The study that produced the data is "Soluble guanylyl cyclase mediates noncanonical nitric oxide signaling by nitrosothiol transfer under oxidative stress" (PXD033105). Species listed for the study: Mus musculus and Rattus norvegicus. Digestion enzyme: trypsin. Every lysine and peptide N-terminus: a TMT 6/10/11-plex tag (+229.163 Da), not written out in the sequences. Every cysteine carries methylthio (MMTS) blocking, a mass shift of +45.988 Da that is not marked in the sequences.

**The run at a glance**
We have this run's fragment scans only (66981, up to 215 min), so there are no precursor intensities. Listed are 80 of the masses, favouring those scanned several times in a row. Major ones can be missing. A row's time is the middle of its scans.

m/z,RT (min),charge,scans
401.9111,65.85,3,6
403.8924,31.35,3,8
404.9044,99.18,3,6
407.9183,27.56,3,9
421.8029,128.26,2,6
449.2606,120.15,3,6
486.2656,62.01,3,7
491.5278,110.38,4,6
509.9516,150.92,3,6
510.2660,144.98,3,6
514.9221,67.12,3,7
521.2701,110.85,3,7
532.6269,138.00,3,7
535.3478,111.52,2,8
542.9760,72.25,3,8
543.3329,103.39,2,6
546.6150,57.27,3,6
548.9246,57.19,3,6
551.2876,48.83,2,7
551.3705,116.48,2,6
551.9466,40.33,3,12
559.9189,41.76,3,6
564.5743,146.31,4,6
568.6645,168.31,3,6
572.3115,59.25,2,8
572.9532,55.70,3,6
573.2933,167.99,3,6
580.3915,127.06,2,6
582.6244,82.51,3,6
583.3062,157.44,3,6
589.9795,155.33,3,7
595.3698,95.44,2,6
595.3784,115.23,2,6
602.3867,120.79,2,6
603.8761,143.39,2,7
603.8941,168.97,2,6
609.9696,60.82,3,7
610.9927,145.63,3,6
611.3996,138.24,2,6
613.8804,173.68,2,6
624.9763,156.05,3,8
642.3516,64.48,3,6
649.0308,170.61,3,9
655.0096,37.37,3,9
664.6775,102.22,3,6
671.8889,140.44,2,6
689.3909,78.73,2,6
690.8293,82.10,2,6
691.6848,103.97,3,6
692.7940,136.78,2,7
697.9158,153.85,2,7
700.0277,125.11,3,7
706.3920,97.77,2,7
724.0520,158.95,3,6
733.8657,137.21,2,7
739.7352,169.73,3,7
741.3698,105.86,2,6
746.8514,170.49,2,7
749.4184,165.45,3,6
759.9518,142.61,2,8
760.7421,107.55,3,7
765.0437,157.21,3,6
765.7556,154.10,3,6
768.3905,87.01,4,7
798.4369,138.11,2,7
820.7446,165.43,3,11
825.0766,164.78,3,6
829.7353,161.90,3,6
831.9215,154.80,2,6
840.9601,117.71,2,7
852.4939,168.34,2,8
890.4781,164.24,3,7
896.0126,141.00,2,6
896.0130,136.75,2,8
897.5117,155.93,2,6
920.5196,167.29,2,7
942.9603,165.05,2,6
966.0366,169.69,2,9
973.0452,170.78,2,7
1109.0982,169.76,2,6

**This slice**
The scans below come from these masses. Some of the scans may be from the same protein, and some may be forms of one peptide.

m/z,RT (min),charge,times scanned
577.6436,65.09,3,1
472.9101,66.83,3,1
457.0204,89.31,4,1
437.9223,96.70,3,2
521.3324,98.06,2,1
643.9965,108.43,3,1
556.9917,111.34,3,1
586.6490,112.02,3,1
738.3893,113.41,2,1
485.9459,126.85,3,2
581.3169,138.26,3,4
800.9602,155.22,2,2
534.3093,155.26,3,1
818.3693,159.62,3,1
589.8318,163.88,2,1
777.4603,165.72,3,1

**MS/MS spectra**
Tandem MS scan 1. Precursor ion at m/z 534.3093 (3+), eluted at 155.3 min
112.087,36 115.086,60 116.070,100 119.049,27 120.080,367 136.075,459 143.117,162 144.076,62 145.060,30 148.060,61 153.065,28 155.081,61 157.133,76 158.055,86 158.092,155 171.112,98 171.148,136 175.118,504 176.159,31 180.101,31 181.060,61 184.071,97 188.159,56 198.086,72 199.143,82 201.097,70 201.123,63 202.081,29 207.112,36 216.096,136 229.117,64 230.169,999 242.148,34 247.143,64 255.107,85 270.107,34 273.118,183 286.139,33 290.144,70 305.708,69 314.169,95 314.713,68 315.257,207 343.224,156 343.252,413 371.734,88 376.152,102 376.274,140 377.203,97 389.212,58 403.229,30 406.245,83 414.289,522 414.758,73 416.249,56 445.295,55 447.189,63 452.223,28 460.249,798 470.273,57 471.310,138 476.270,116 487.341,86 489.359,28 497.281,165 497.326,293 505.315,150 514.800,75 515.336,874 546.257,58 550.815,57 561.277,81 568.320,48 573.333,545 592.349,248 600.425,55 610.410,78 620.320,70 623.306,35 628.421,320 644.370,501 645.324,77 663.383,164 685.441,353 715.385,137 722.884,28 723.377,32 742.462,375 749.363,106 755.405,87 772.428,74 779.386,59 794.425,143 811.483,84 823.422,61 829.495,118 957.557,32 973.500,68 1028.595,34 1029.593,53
Marked peaks: 175.12 [y1], 290.14 [y2], 403.23 [y3], 460.25 [y4], 573.33 [y5], 644.37 [y6], 772.43 [y7], 973.50 [y10], 343.25 [b1], 414.29 [b2], 515.34 [b3], 628.42 [b4], 685.44 [b5], 742.46 [b6], 829.50 [b7], 957.56 [b8], 1028.60 [b9], 158.09 [y1-NH3], 273.12 [y2-NH3], 755.41 [y7-NH3], 497.33 [b3-H2O], 610.41 [b4-H2O], 811.48 [b7-H2O], 315.26 [a1], 487.34 [a3], 600.43 [a4], 143.12 [internal-LG-CO], 145.06 [internal-GS], 171.11 [internal-LG], 184.07 [internal-GGS-H2O], 198.09 [internal-SQ-H2O], 201.12 [internal-LD-CO], 202.08 [internal-GGS], 216.10 [internal-SQ], 229.12 [internal-LD], 242.15 [internal-ALG], 286.14 [internal-GLD], 112.09 [imm(R-NH3)], 230.17 [tag ion]
Interpretation: LATLGGSQALGLDR [99%]

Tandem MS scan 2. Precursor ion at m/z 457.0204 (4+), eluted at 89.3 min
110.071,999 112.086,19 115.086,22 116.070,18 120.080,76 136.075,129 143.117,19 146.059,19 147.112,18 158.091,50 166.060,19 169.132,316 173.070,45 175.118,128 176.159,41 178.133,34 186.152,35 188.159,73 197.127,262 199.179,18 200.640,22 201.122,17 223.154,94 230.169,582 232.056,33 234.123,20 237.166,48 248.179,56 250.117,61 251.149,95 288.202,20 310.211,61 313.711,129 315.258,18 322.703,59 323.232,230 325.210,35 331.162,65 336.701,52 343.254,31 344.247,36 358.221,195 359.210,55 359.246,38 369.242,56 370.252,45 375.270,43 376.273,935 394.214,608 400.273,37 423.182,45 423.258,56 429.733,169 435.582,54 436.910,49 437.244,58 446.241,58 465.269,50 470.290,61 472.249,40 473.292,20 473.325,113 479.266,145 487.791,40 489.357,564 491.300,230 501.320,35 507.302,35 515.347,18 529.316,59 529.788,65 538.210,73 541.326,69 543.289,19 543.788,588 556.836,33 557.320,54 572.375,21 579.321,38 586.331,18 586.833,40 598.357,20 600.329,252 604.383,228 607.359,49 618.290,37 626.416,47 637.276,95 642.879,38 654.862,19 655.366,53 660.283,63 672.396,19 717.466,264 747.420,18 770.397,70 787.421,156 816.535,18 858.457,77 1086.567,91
Marked peaks: 376.27 [y1], 489.36 [y2], 626.42 [y3], 313.71 [y3^2], 370.25 [y4^2], 672.40 [b4], 336.70 [b4^2], 787.42 [b5], 394.21 [b5^2], 858.46 [b6], 429.73 [b6^2], 479.27 [b7^2], 1086.57 [b8], 543.79 [b8^2], 600.33 [b9^2], 446.24 [b10^3], 359.25 [y1-NH3], 470.29 [b2-NH3], 541.33 [b3-NH3], 655.37 [b4-NH3], 770.40 [b5-NH3], 223.15 [internal-LH-CO], 251.15 [internal-LH], 110.07 [imm(H)], 112.09 [imm(R-NH3)], 230.17 [tag ion]
Interpretation: RTANDAVELHIK [99%]

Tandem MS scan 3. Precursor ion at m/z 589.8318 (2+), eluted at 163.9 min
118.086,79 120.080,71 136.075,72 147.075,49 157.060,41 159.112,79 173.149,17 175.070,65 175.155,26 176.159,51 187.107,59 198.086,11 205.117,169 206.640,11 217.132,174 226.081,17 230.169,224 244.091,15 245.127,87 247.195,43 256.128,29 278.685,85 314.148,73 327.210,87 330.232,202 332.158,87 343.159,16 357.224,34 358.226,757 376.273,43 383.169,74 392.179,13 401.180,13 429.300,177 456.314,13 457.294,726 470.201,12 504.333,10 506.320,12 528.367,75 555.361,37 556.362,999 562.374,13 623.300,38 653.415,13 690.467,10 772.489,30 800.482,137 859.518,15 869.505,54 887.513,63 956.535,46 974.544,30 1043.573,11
Marked peaks: 118.09 [y1], 205.12 [y2], 623.30 [y6], 358.23 [b1], 457.29 [b2], 556.36 [b3], 653.42 [b4], 800.48 [b5], 887.51 [b6], 974.54 [b7], 187.11 [y2-H2O], 869.51 [b6-H2O], 956.54 [b7-H2O], 1043.57 [b8-H2O], 330.23 [a1], 429.30 [a2], 528.37 [a3], 772.49 [a5], 859.52 [a6], 147.08 [internal-SS-CO], 157.06 [internal-SS-H2O], 175.07 [internal-SS], 217.13 [internal-PF-CO], 245.13 [internal-PF], 314.15 [internal-PFS-H2O], 332.16 [internal-PFS], 120.08 [imm(F)], 230.17 [tag ion]
Interpretation: QVVPFSSSV [99%]

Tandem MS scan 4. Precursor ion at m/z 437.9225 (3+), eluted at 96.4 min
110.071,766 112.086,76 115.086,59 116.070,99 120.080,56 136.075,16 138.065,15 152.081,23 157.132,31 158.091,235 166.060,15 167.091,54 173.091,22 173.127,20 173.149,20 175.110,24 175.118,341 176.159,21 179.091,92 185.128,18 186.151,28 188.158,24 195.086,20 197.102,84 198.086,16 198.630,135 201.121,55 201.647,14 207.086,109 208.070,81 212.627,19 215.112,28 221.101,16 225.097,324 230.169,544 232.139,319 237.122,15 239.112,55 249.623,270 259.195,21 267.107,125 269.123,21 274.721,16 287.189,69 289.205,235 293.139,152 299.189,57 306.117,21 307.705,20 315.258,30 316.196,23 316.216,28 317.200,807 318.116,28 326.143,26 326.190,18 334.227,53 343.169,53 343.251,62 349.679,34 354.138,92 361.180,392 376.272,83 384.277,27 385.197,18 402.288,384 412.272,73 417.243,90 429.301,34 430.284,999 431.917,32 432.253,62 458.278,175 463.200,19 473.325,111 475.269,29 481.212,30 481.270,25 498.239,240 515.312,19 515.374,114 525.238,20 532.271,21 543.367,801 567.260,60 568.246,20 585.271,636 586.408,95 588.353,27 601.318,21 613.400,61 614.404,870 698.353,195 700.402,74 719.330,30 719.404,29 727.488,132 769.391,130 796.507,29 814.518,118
Marked peaks: 175.12 [y1], 232.14 [y2], 361.18 [y3], 498.24 [y4], 249.62 [y4^2], 585.27 [y5], 293.14 [y5^2], 698.35 [y6], 349.68 [y6^2], 769.39 [y7], 385.20 [y7^2], 317.20 [b1], 430.28 [b2], 543.37 [b3], 614.40 [b4], 727.49 [b5], 814.52 [b6], 158.09 [y1-NH3], 215.11 [y2-NH3], 343.17 [y3-H2O], 481.21 [y4-NH3], 567.26 [y5-H2O], 568.25 [y5-NH3], 412.27 [b2-H2O], 796.51 [b6-H2O], 289.21 [a1], 402.29 [a2], 515.37 [a3], 586.41 [a4], 431.92 [precursor-H2O^3], 157.13 [internal-LA-CO], 173.13 [internal-LS-CO], 185.13 [internal-LA], 197.10 [internal-SH-CO], 201.12 [internal-LS], 207.09 [internal-SH-H2O], 225.10 [internal-SH], 239.11 [internal-HE-CO], 267.11 [internal-HE], 354.14 [internal-SHE], 110.07 [imm(H)], 112.09 [imm(R-NH3)], 230.17 [tag ion]
Interpretation: SILALSHEGR [99%]

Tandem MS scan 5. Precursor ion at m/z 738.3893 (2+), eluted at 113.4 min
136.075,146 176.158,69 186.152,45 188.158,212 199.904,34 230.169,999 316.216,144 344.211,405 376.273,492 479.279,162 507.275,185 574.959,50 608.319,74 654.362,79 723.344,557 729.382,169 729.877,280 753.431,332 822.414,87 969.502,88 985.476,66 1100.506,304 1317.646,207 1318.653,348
Marked peaks: 376.27 [y1], 654.36 [y3], 753.43 [y4], 969.50 [y6], 344.21 [b1], 507.28 [b2], 608.32 [b3], 723.34 [b4], 822.41 [b5], 985.48 [b6], 1100.51 [b7], 316.22 [a1], 479.28 [a2], 729.38 [precursor-H2O^2], 729.88 [precursor-NH3^2], 136.08 [imm(Y)], 230.17 [tag ion]
Interpretation: NYTDVYDK [99%]

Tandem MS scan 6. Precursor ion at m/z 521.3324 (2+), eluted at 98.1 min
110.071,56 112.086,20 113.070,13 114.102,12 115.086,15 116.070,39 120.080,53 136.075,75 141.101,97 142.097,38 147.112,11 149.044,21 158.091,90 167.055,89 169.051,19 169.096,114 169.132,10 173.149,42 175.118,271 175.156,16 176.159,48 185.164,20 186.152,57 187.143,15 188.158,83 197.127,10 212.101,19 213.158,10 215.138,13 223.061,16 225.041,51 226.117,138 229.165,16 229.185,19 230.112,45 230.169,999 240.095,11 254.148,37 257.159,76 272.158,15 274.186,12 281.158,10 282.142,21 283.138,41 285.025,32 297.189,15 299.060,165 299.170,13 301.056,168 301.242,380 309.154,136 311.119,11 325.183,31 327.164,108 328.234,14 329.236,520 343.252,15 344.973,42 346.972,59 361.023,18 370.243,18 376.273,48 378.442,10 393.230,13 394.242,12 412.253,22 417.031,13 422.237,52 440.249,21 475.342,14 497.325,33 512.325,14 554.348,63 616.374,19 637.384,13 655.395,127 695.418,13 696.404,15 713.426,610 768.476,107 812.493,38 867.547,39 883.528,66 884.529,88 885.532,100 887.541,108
Marked peaks: 175.12 [y1], 274.19 [y2], 616.37 [y6], 713.43 [y7], 329.24 [b1], 497.33 [b3], 554.35 [b4], 655.40 [b5], 768.48 [b6], 867.55 [b7], 158.09 [y1-NH3], 257.16 [y2-NH3], 370.24 [y3-NH3], 695.42 [y7-H2O], 696.40 [y7-NH3], 637.38 [b5-H2O], 301.24 [a1], 512.33 [precursor-H2O^2], 212.10 [internal-AGT-H2O], 226.12 [internal-PAG], 230.11 [internal-AGT], 254.15 [internal-GTL-H2O], 272.16 [internal-GTL], 327.16 [internal-PAGT], 440.25 [internal-PAGTL], 112.09 [imm(R-NH3)], 230.17 [tag ion]
Interpretation: VPAGTLVR [99%]

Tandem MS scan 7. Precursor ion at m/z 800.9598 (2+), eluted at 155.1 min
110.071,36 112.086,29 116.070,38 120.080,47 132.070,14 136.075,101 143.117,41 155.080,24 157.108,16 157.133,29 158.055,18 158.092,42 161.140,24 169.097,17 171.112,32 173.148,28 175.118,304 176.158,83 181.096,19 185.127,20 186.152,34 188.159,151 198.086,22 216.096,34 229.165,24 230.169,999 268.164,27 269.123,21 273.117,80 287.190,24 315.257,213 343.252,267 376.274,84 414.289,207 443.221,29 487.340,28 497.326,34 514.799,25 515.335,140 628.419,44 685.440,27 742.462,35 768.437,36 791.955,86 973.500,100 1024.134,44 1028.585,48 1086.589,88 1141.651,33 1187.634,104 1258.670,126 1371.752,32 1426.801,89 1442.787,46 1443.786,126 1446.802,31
The same neutral mass as scan 1, in a different charge state and at about the same time. Shared peaks include scan 1's b2, b3, b4, b5, b6, b9, y1 and y10.
Marked peaks: 175.12 [y1], 973.50 [y10], 1086.59 [y11], 1187.63 [y12], 1258.67 [y13], 343.25 [b1], 414.29 [b2], 515.34 [b3], 628.42 [b4], 685.44 [b5], 742.46 [b6], 1028.59 [b9], 1426.80 [b13], 157.11 [y1-H2O], 158.09 [y1-NH3], 273.12 [y2-NH3], 443.22 [y4-NH3], 497.33 [b3-H2O], 315.26 [a1], 487.34 [a3], 791.96 [precursor-H2O^2], 143.12 [internal-LG-CO], 157.13 [internal-AL-CO], 171.11 [internal-LG], 185.13 [internal-AL], 198.09 [internal-SQ-H2O], 216.10 [internal-SQ], 112.09 [imm(R-NH3)], 230.17 [tag ion]
Interpretation: LATLGGSQALGLDR [99%]

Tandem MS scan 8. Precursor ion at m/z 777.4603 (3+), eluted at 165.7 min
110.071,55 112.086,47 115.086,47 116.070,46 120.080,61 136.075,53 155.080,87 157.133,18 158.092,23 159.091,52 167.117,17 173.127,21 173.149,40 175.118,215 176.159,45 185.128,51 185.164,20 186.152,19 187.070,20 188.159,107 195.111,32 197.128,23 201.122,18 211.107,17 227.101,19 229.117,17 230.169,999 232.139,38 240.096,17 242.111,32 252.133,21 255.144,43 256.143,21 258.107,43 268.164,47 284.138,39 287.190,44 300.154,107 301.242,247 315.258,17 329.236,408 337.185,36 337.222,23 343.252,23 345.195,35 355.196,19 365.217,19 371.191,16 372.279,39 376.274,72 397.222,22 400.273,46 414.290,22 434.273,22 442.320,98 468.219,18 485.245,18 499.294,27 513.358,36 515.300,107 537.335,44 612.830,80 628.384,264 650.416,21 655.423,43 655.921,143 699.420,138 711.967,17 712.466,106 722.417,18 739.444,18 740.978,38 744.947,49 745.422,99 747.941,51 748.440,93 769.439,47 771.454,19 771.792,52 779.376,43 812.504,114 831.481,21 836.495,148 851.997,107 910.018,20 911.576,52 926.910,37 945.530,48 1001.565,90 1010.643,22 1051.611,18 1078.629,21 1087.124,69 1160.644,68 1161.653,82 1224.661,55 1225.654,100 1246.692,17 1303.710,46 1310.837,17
Marked peaks: 175.12 [y1], 739.44 [y7], 836.50 [y8], 852.00 [y17^2], 1001.57 [y20^2], 329.24 [b1], 442.32 [b2], 513.36 [b3], 628.38 [b4], 699.42 [b5], 812.50 [b6], 911.58 [b7], 1010.64 [b8], 747.94 [b13^2], 1078.63 [b20^2], 158.09 [y1-NH3], 722.42 [y7-NH3], 1246.69 [y12-NH3], 1303.71 [y13-NH3], 301.24 [a1], 771.45 [precursor-H2O^3], 242.11 [internal-GPS], 252.13 [internal-PPG], 258.11 [internal-ADA], 268.16 [internal-PGL], 300.15 [internal-LAD], 355.20 [internal-PGLS], 365.22 [internal-PPGL], 371.19 [internal-LADA], 112.09 [imm(R-NH3)], 230.17 [tag ion], 771.79 [precursor-H2O^3 isotope]
Interpretation: VLADALVVGPSSRPPPGLSLR [99%]

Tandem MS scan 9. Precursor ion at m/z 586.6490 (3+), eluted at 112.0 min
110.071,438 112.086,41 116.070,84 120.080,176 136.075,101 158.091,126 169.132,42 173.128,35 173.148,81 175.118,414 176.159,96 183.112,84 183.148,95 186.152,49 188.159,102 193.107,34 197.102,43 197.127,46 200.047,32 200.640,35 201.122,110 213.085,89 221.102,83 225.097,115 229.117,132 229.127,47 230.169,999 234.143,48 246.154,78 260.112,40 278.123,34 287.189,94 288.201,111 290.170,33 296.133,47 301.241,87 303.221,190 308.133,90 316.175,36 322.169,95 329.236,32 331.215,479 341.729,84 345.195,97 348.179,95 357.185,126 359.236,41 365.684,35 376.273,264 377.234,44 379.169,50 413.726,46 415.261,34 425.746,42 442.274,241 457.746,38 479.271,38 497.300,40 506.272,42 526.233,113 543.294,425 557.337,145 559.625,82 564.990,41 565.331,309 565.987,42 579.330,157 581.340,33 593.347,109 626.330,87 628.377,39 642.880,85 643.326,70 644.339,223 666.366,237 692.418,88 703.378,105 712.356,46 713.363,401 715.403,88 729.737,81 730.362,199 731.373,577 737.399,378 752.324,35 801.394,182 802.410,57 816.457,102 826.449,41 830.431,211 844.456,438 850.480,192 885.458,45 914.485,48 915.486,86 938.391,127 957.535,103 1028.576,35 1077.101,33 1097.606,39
Marked peaks: 175.12 [y1], 246.15 [y2], 359.24 [y3], 506.27 [y4], 643.33 [y5], 322.17 [y5^2], 730.36 [y6], 365.68 [y6^2], 801.39 [y7], 914.49 [y8], 457.75 [y8^2], 331.22 [b1], 543.29 [b3], 644.34 [b4], 731.37 [b5], 844.46 [b6], 957.54 [b7], 1028.58 [b8], 158.09 [y1-NH3], 229.13 [y2-NH3], 442.27 [y4-CH4SO], 579.33 [y5-CH4SO], 290.17 [y5-CH4SO^2], 666.37 [y6-CH4SO], 712.36 [y6-H2O], 737.40 [y7-CH4SO], 850.48 [y8-CH4SO], 425.75 [y8-CH4SO^2], 626.33 [b4-H2O], 713.36 [b5-H2O], 826.45 [b6-H2O], 1097.61 [b9-H2O], 303.22 [a1], 703.38 [a5], 816.46 [a6], 278.12 [internal-ASH-H2O], 296.13 [internal-ASH], 110.07 [imm(H)], 112.09 [imm(R-NH3)], 230.17 [tag ion]
Interpretation: TPDTSLLASHM[Oxidation]LAR [99%]

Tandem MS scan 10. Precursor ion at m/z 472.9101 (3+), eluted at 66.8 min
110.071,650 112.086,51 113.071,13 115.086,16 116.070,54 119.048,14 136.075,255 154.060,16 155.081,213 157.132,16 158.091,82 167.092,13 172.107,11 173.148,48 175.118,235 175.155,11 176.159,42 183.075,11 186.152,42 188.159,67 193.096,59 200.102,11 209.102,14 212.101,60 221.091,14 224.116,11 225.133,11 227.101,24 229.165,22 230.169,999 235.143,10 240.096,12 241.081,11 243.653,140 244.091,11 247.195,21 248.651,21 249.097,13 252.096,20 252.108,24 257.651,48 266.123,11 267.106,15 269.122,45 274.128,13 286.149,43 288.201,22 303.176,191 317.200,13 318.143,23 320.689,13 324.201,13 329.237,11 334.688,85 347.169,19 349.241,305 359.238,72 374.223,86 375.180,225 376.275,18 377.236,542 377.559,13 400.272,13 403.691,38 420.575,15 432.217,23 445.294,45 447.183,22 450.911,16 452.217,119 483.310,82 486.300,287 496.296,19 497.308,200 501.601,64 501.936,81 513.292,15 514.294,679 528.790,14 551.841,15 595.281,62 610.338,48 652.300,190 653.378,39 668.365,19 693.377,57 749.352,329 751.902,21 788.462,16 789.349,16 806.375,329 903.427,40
Marked peaks: 175.12 [y1], 303.18 [y2], 432.22 [y3], 595.28 [y4], 652.30 [y5], 749.35 [y6], 375.18 [y6^2], 806.38 [y7], 403.69 [y7^2], 903.43 [y8], 452.22 [y8^2], 377.24 [b1], 514.29 [b2], 257.65 [b2^2], 668.37 [b4], 334.69 [b4^2], 158.09 [y1-NH3], 286.15 [y2-NH3], 318.14 [y5-NH3^2], 789.35 [y7-NH3], 349.24 [a1], 486.30 [a2], 155.08 [internal-PG], 193.10 [internal-GY-CO], 212.10 [internal-GPG], 221.09 [internal-GY], 447.18 [internal-PGYE], 110.07 [imm(H)], 112.09 [imm(R-NH3)], 136.08 [imm(Y)], 230.17 [tag ion]
Interpretation: FHPGPGYEQR [99%]

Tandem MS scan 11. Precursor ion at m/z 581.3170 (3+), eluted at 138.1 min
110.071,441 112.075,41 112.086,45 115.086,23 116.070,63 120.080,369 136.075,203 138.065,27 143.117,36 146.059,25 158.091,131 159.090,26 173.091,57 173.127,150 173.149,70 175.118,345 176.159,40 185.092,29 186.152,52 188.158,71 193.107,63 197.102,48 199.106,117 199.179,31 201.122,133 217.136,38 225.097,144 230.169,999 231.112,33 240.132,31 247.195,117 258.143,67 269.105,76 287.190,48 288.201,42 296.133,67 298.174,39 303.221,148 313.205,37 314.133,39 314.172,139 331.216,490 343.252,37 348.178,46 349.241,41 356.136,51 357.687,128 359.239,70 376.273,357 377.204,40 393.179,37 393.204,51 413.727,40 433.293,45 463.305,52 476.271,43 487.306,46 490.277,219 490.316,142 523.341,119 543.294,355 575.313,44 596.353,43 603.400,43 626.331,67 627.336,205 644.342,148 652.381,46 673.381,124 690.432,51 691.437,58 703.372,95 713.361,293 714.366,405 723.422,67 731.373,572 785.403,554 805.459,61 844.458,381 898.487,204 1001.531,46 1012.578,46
Relative to scan 9, the neutral mass is about 16.00 Da lighter. The peaks in common include that scan's b1, b3, b4, b5, b6, y1 and y3. Shifted by that mass, divided by the ion's charge: that scan's y4 to 490.28, y5 to 627.34, y5^2 to 314.17, y6 to 714.37, y6^2 to 357.69.
Marked peaks: 175.12 [y1], 359.24 [y3], 490.28 [y4], 627.34 [y5], 314.17 [y5^2], 714.37 [y6], 357.69 [y6^2], 785.40 [y7], 393.20 [y7^2], 898.49 [y8], 331.22 [b1], 543.29 [b3], 644.34 [b4], 731.37 [b5], 844.46 [b6], 158.09 [y1-NH3], 626.33 [b4-H2O], 713.36 [b5-H2O], 303.22 [a1], 575.31 [precursor-H2O^3], 173.13 [internal-SL-CO], 197.10 [internal-SH-CO], 201.12 [internal-SL], 225.10 [internal-SH], 269.11 [internal-HM], 296.13 [internal-ASH], 314.13 [internal-PDT], 356.14 [internal-SHM], 110.07 [imm(H)], 112.09 [imm(R-NH3)], 230.17 [tag ion]
Interpretation: TPDTSLLASHMLAR [99%]

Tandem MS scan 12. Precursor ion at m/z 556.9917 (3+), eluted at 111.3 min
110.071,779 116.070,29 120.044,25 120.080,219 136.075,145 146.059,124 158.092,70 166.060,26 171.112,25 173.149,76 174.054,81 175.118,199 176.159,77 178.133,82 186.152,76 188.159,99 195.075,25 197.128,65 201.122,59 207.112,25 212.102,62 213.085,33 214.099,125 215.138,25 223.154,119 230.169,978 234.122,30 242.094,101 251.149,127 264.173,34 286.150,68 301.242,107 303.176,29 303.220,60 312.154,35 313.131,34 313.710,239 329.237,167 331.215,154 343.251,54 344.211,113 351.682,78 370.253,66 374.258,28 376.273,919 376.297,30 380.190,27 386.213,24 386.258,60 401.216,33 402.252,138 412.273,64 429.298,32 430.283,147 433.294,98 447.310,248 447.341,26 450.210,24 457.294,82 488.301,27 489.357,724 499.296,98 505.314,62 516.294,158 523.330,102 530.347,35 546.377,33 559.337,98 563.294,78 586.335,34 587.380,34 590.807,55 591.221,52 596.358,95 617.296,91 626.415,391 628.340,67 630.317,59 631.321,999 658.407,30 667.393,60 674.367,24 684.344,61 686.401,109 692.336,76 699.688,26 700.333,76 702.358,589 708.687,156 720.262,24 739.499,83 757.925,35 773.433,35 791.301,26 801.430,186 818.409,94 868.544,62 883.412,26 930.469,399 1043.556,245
Compared with scan 2, this peptide measures about 156.10 Da lighter. Shared peaks include that scan's y1, y2, y3, y3^2 and y4^2. Shifted by that mass: scan 2's b4 to 516.29 (b3 here), b5 to 631.32 (b4 here), b6 to 702.36 (b5 here), b8 to 930.47 (b7 here).
Marked peaks: 376.27 [y1], 489.36 [y2], 626.42 [y3], 313.71 [y3^2], 739.50 [y4], 370.25 [y4^2], 868.54 [y5], 331.22 [b1], 402.25 [b2], 516.29 [b3], 631.32 [b4], 702.36 [b5], 801.43 [b6], 930.47 [b7], 1043.56 [b8], 590.81 [b9^2], 684.34 [b5-H2O], 303.22 [a1], 374.26 [a2], 488.30 [a3], 674.37 [a5], 773.43 [a6], 171.11 [internal-AV], 223.15 [internal-LH-CO], 251.15 [internal-LH], 380.19 [internal-ELH], 110.07 [imm(H)], 230.17 [tag ion]
Interpretation: TANDAVELHIK [99%]

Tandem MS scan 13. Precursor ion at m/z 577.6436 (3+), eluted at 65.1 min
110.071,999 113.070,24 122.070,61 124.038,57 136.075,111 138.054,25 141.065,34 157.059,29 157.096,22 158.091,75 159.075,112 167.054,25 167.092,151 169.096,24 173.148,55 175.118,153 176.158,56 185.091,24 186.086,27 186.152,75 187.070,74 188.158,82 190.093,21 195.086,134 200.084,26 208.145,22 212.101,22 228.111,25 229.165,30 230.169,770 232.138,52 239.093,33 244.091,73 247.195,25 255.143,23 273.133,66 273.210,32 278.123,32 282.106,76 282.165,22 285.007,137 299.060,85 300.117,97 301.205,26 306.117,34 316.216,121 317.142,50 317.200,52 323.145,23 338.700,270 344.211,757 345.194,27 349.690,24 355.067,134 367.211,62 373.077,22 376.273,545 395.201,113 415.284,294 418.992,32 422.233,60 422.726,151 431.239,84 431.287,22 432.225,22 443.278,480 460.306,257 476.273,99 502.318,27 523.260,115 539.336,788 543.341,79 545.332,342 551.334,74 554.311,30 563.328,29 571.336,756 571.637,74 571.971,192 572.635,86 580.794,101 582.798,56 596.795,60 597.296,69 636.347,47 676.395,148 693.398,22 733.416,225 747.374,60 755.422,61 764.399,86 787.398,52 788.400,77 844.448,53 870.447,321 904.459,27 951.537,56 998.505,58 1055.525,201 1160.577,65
Marked peaks: 376.27 [y1], 539.34 [y2], 676.40 [y3], 338.70 [y3^2], 733.42 [y4], 367.21 [y4^2], 431.24 [y5^2], 1160.58 [y8], 580.79 [y8^2], 344.21 [b1], 443.28 [b2], 571.34 [b3], 755.42 [b5], 870.45 [b6], 998.51 [b7], 1055.53 [b8], 596.80 [b9^2], 844.45 [y5-NH3], 422.73 [y5-NH3^2], 523.26 [y7-H2O^2], 554.31 [b3-NH3], 316.22 [a1], 415.28 [a2], 543.34 [a3], 571.64 [precursor-H2O^3], 571.97 [precursor-NH3^3], 157.10 [internal-PS-CO], 158.09 [internal-QG-CO], 167.09 [internal-GH-CO], 185.09 [internal-PS], 186.09 [internal-QG], 195.09 [internal-GH], 244.09 [internal-DQ], 282.11 [internal-PSD-H2O], 300.12 [internal-PSD], 323.15 [internal-QGH], 110.07 [imm(H)], 136.08 [imm(Y)], 230.17 [tag ion], 597.30 [b9^2 isotope]
Interpretation: NVQPSDQGHYK [99%]

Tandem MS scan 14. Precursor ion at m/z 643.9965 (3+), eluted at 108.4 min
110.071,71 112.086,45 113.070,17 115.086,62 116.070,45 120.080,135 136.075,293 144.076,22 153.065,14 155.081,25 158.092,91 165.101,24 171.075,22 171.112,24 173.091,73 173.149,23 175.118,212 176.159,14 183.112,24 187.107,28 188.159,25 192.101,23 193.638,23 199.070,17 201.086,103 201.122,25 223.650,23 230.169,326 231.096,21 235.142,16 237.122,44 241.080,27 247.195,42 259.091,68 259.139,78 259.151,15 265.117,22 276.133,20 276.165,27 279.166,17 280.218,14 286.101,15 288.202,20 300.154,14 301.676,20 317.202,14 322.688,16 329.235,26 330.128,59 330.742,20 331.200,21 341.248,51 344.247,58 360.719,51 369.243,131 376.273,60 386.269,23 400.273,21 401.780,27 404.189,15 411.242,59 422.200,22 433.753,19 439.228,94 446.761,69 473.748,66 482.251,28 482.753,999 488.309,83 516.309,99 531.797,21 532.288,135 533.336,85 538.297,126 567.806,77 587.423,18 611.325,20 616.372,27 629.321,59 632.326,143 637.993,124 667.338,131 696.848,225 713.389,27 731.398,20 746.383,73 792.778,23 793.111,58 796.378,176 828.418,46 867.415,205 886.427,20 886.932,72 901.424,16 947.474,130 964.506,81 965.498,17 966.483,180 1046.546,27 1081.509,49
Marked peaks: 175.12 [y1], 276.17 [y2], 439.23 [y3], 538.30 [y4], 667.34 [y5], 796.38 [y6], 867.42 [y7], 966.48 [y8], 1081.51 [y9], 386.27 [b1], 193.64 [b1^2], 533.34 [b2], 331.20 [b3^2], 964.51 [b6], 482.75 [b6^2], 532.29 [b7^2], 567.81 [b8^2], 632.33 [b9^2], 696.85 [b10^2], 746.38 [b11^2], 158.09 [y1-NH3], 259.14 [y2-NH3], 422.20 [y3-NH3], 516.31 [b2-NH3], 322.69 [b3-NH3^2], 731.40 [b4-NH3], 947.47 [b6-NH3], 473.75 [b6-H2O^2], 1046.55 [b7-NH3], 637.99 [precursor-H2O^3], 965.50 [precursor^2], 171.11 [internal-VA], 173.09 [internal-AE-CO], 201.09 [internal-AE], 231.10 [internal-EE-CO], 237.12 [internal-YT-CO], 241.08 [internal-EE-H2O], 259.09 [internal-EE], 265.12 [internal-YT], 276.13 [internal-FQ], 300.15 [internal-VAE], 330.13 [internal-AEE], 112.09 [imm(R-NH3)], 120.08 [imm(F)], 136.08 [imm(Y)], 230.17 [tag ion]
Interpretation: RFQSTDVAEEVYTR [99%]

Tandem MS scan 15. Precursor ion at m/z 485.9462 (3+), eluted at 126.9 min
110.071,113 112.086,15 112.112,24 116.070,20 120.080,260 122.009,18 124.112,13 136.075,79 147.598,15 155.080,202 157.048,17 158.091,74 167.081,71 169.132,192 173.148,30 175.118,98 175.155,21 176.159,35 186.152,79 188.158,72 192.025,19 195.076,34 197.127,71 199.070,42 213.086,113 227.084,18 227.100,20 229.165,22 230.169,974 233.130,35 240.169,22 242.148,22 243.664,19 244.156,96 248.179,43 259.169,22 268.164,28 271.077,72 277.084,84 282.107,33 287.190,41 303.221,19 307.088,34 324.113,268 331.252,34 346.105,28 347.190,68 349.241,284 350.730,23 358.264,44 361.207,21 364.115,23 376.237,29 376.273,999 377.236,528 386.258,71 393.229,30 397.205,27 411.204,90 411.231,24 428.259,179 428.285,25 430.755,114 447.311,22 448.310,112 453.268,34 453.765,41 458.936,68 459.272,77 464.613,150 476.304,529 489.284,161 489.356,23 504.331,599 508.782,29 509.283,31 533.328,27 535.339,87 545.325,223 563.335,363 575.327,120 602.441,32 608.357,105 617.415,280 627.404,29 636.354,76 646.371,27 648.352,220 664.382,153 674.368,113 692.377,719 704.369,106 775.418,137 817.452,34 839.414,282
Marked peaks: 376.27 [y1], 504.33 [y2], 617.42 [y3], 377.24 [b1], 476.30 [b2], 563.34 [b3], 692.38 [b4], 839.41 [b5], 358.26 [y1-H2O], 244.16 [y2-NH3^2], 545.33 [b3-H2O], 674.37 [b4-H2O], 775.42 [b5-CH4SO], 349.24 [a1], 448.31 [a2], 535.34 [a3], 664.38 [a4], 464.61 [precursor-CH4SO^3], 242.15 [internal-LQ], 277.08 [internal-EM[Oxidation]], 346.11 [internal-SEM[Oxidation]-H2O], 364.12 [internal-SEM[Oxidation]], 120.08 [imm(F)], 230.17 [tag ion]
Interpretation: FVSEM[Oxidation]LQK [99%]

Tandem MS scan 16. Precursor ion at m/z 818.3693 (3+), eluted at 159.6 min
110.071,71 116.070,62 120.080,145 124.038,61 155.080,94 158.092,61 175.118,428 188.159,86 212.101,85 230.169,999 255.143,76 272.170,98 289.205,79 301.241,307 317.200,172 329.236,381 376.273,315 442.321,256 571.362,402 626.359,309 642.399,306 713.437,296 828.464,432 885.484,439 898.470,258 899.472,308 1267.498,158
Marked peaks: 175.12 [y1], 1267.50 [y10], 329.24 [b1], 442.32 [b2], 571.36 [b3], 642.40 [b4], 713.44 [b5], 828.46 [b6], 885.48 [b7], 158.09 [y1-NH3], 301.24 [a1], 155.08 [internal-GP], 212.10 [internal-GPG], 120.08 [imm(F)], 230.17 [tag ion]
Interpretation: VLEAADGPGM[Oxidation]FDDDEDDLQR [90%]

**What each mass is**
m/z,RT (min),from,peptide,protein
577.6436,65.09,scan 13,NVQPSDQGHYK,Ptgfrn
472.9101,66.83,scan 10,FHPGPGYEQR,Ptgfrn
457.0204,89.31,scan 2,RTANDAVELHIK,Ptgfrn
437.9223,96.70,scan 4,SILALSHEGR,Ptgfrn
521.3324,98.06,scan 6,VPAGTLVR,Ptgfrn
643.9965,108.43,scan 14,RFQSTDVAEEVYTR,Gda
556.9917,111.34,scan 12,TANDAVELHIK,Ptgfrn
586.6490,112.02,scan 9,TPDTSLLASHM[Oxidation]LAR,Ptgfrn
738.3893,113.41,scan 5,NYTDVYDK,Gda
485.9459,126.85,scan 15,FVSEM[Oxidation]LQK,Gda
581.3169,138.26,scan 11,TPDTSLLASHMLAR,Ptgfrn
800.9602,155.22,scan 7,LATLGGSQALGLDR,Gda
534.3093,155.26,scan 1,LATLGGSQALGLDR,Gda
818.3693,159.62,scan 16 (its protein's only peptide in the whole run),VLEAADGPGM[Oxidation]FDDDEDDLQR,Atxn3 (rests on one peptide)
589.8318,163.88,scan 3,QVVPFSSSV,Gda
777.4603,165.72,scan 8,VLADALVVGPSSRPPPGLSLR,Ptgfrn

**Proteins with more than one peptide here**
- Scans 1, 3, 5, 7, 14 and 15: 5 peptides of Guanine deaminase (Gda, Q9WTT6, Rattus norvegicus). These scans cover residues 113-126, 194-201, 260-267, 371-384 and 446-454 of its 454 residues.
- Scans 2, 4, 6, 8, 9, 10, 11, 12 and 13: 8 peptides of Prostaglandin F2 receptor negative regulator (Ptgfrn, Q62786, Rattus norvegicus). These scans cover residues 26-33, 96-118, 140-160, 195-214 and 320-333 of its 879 residues.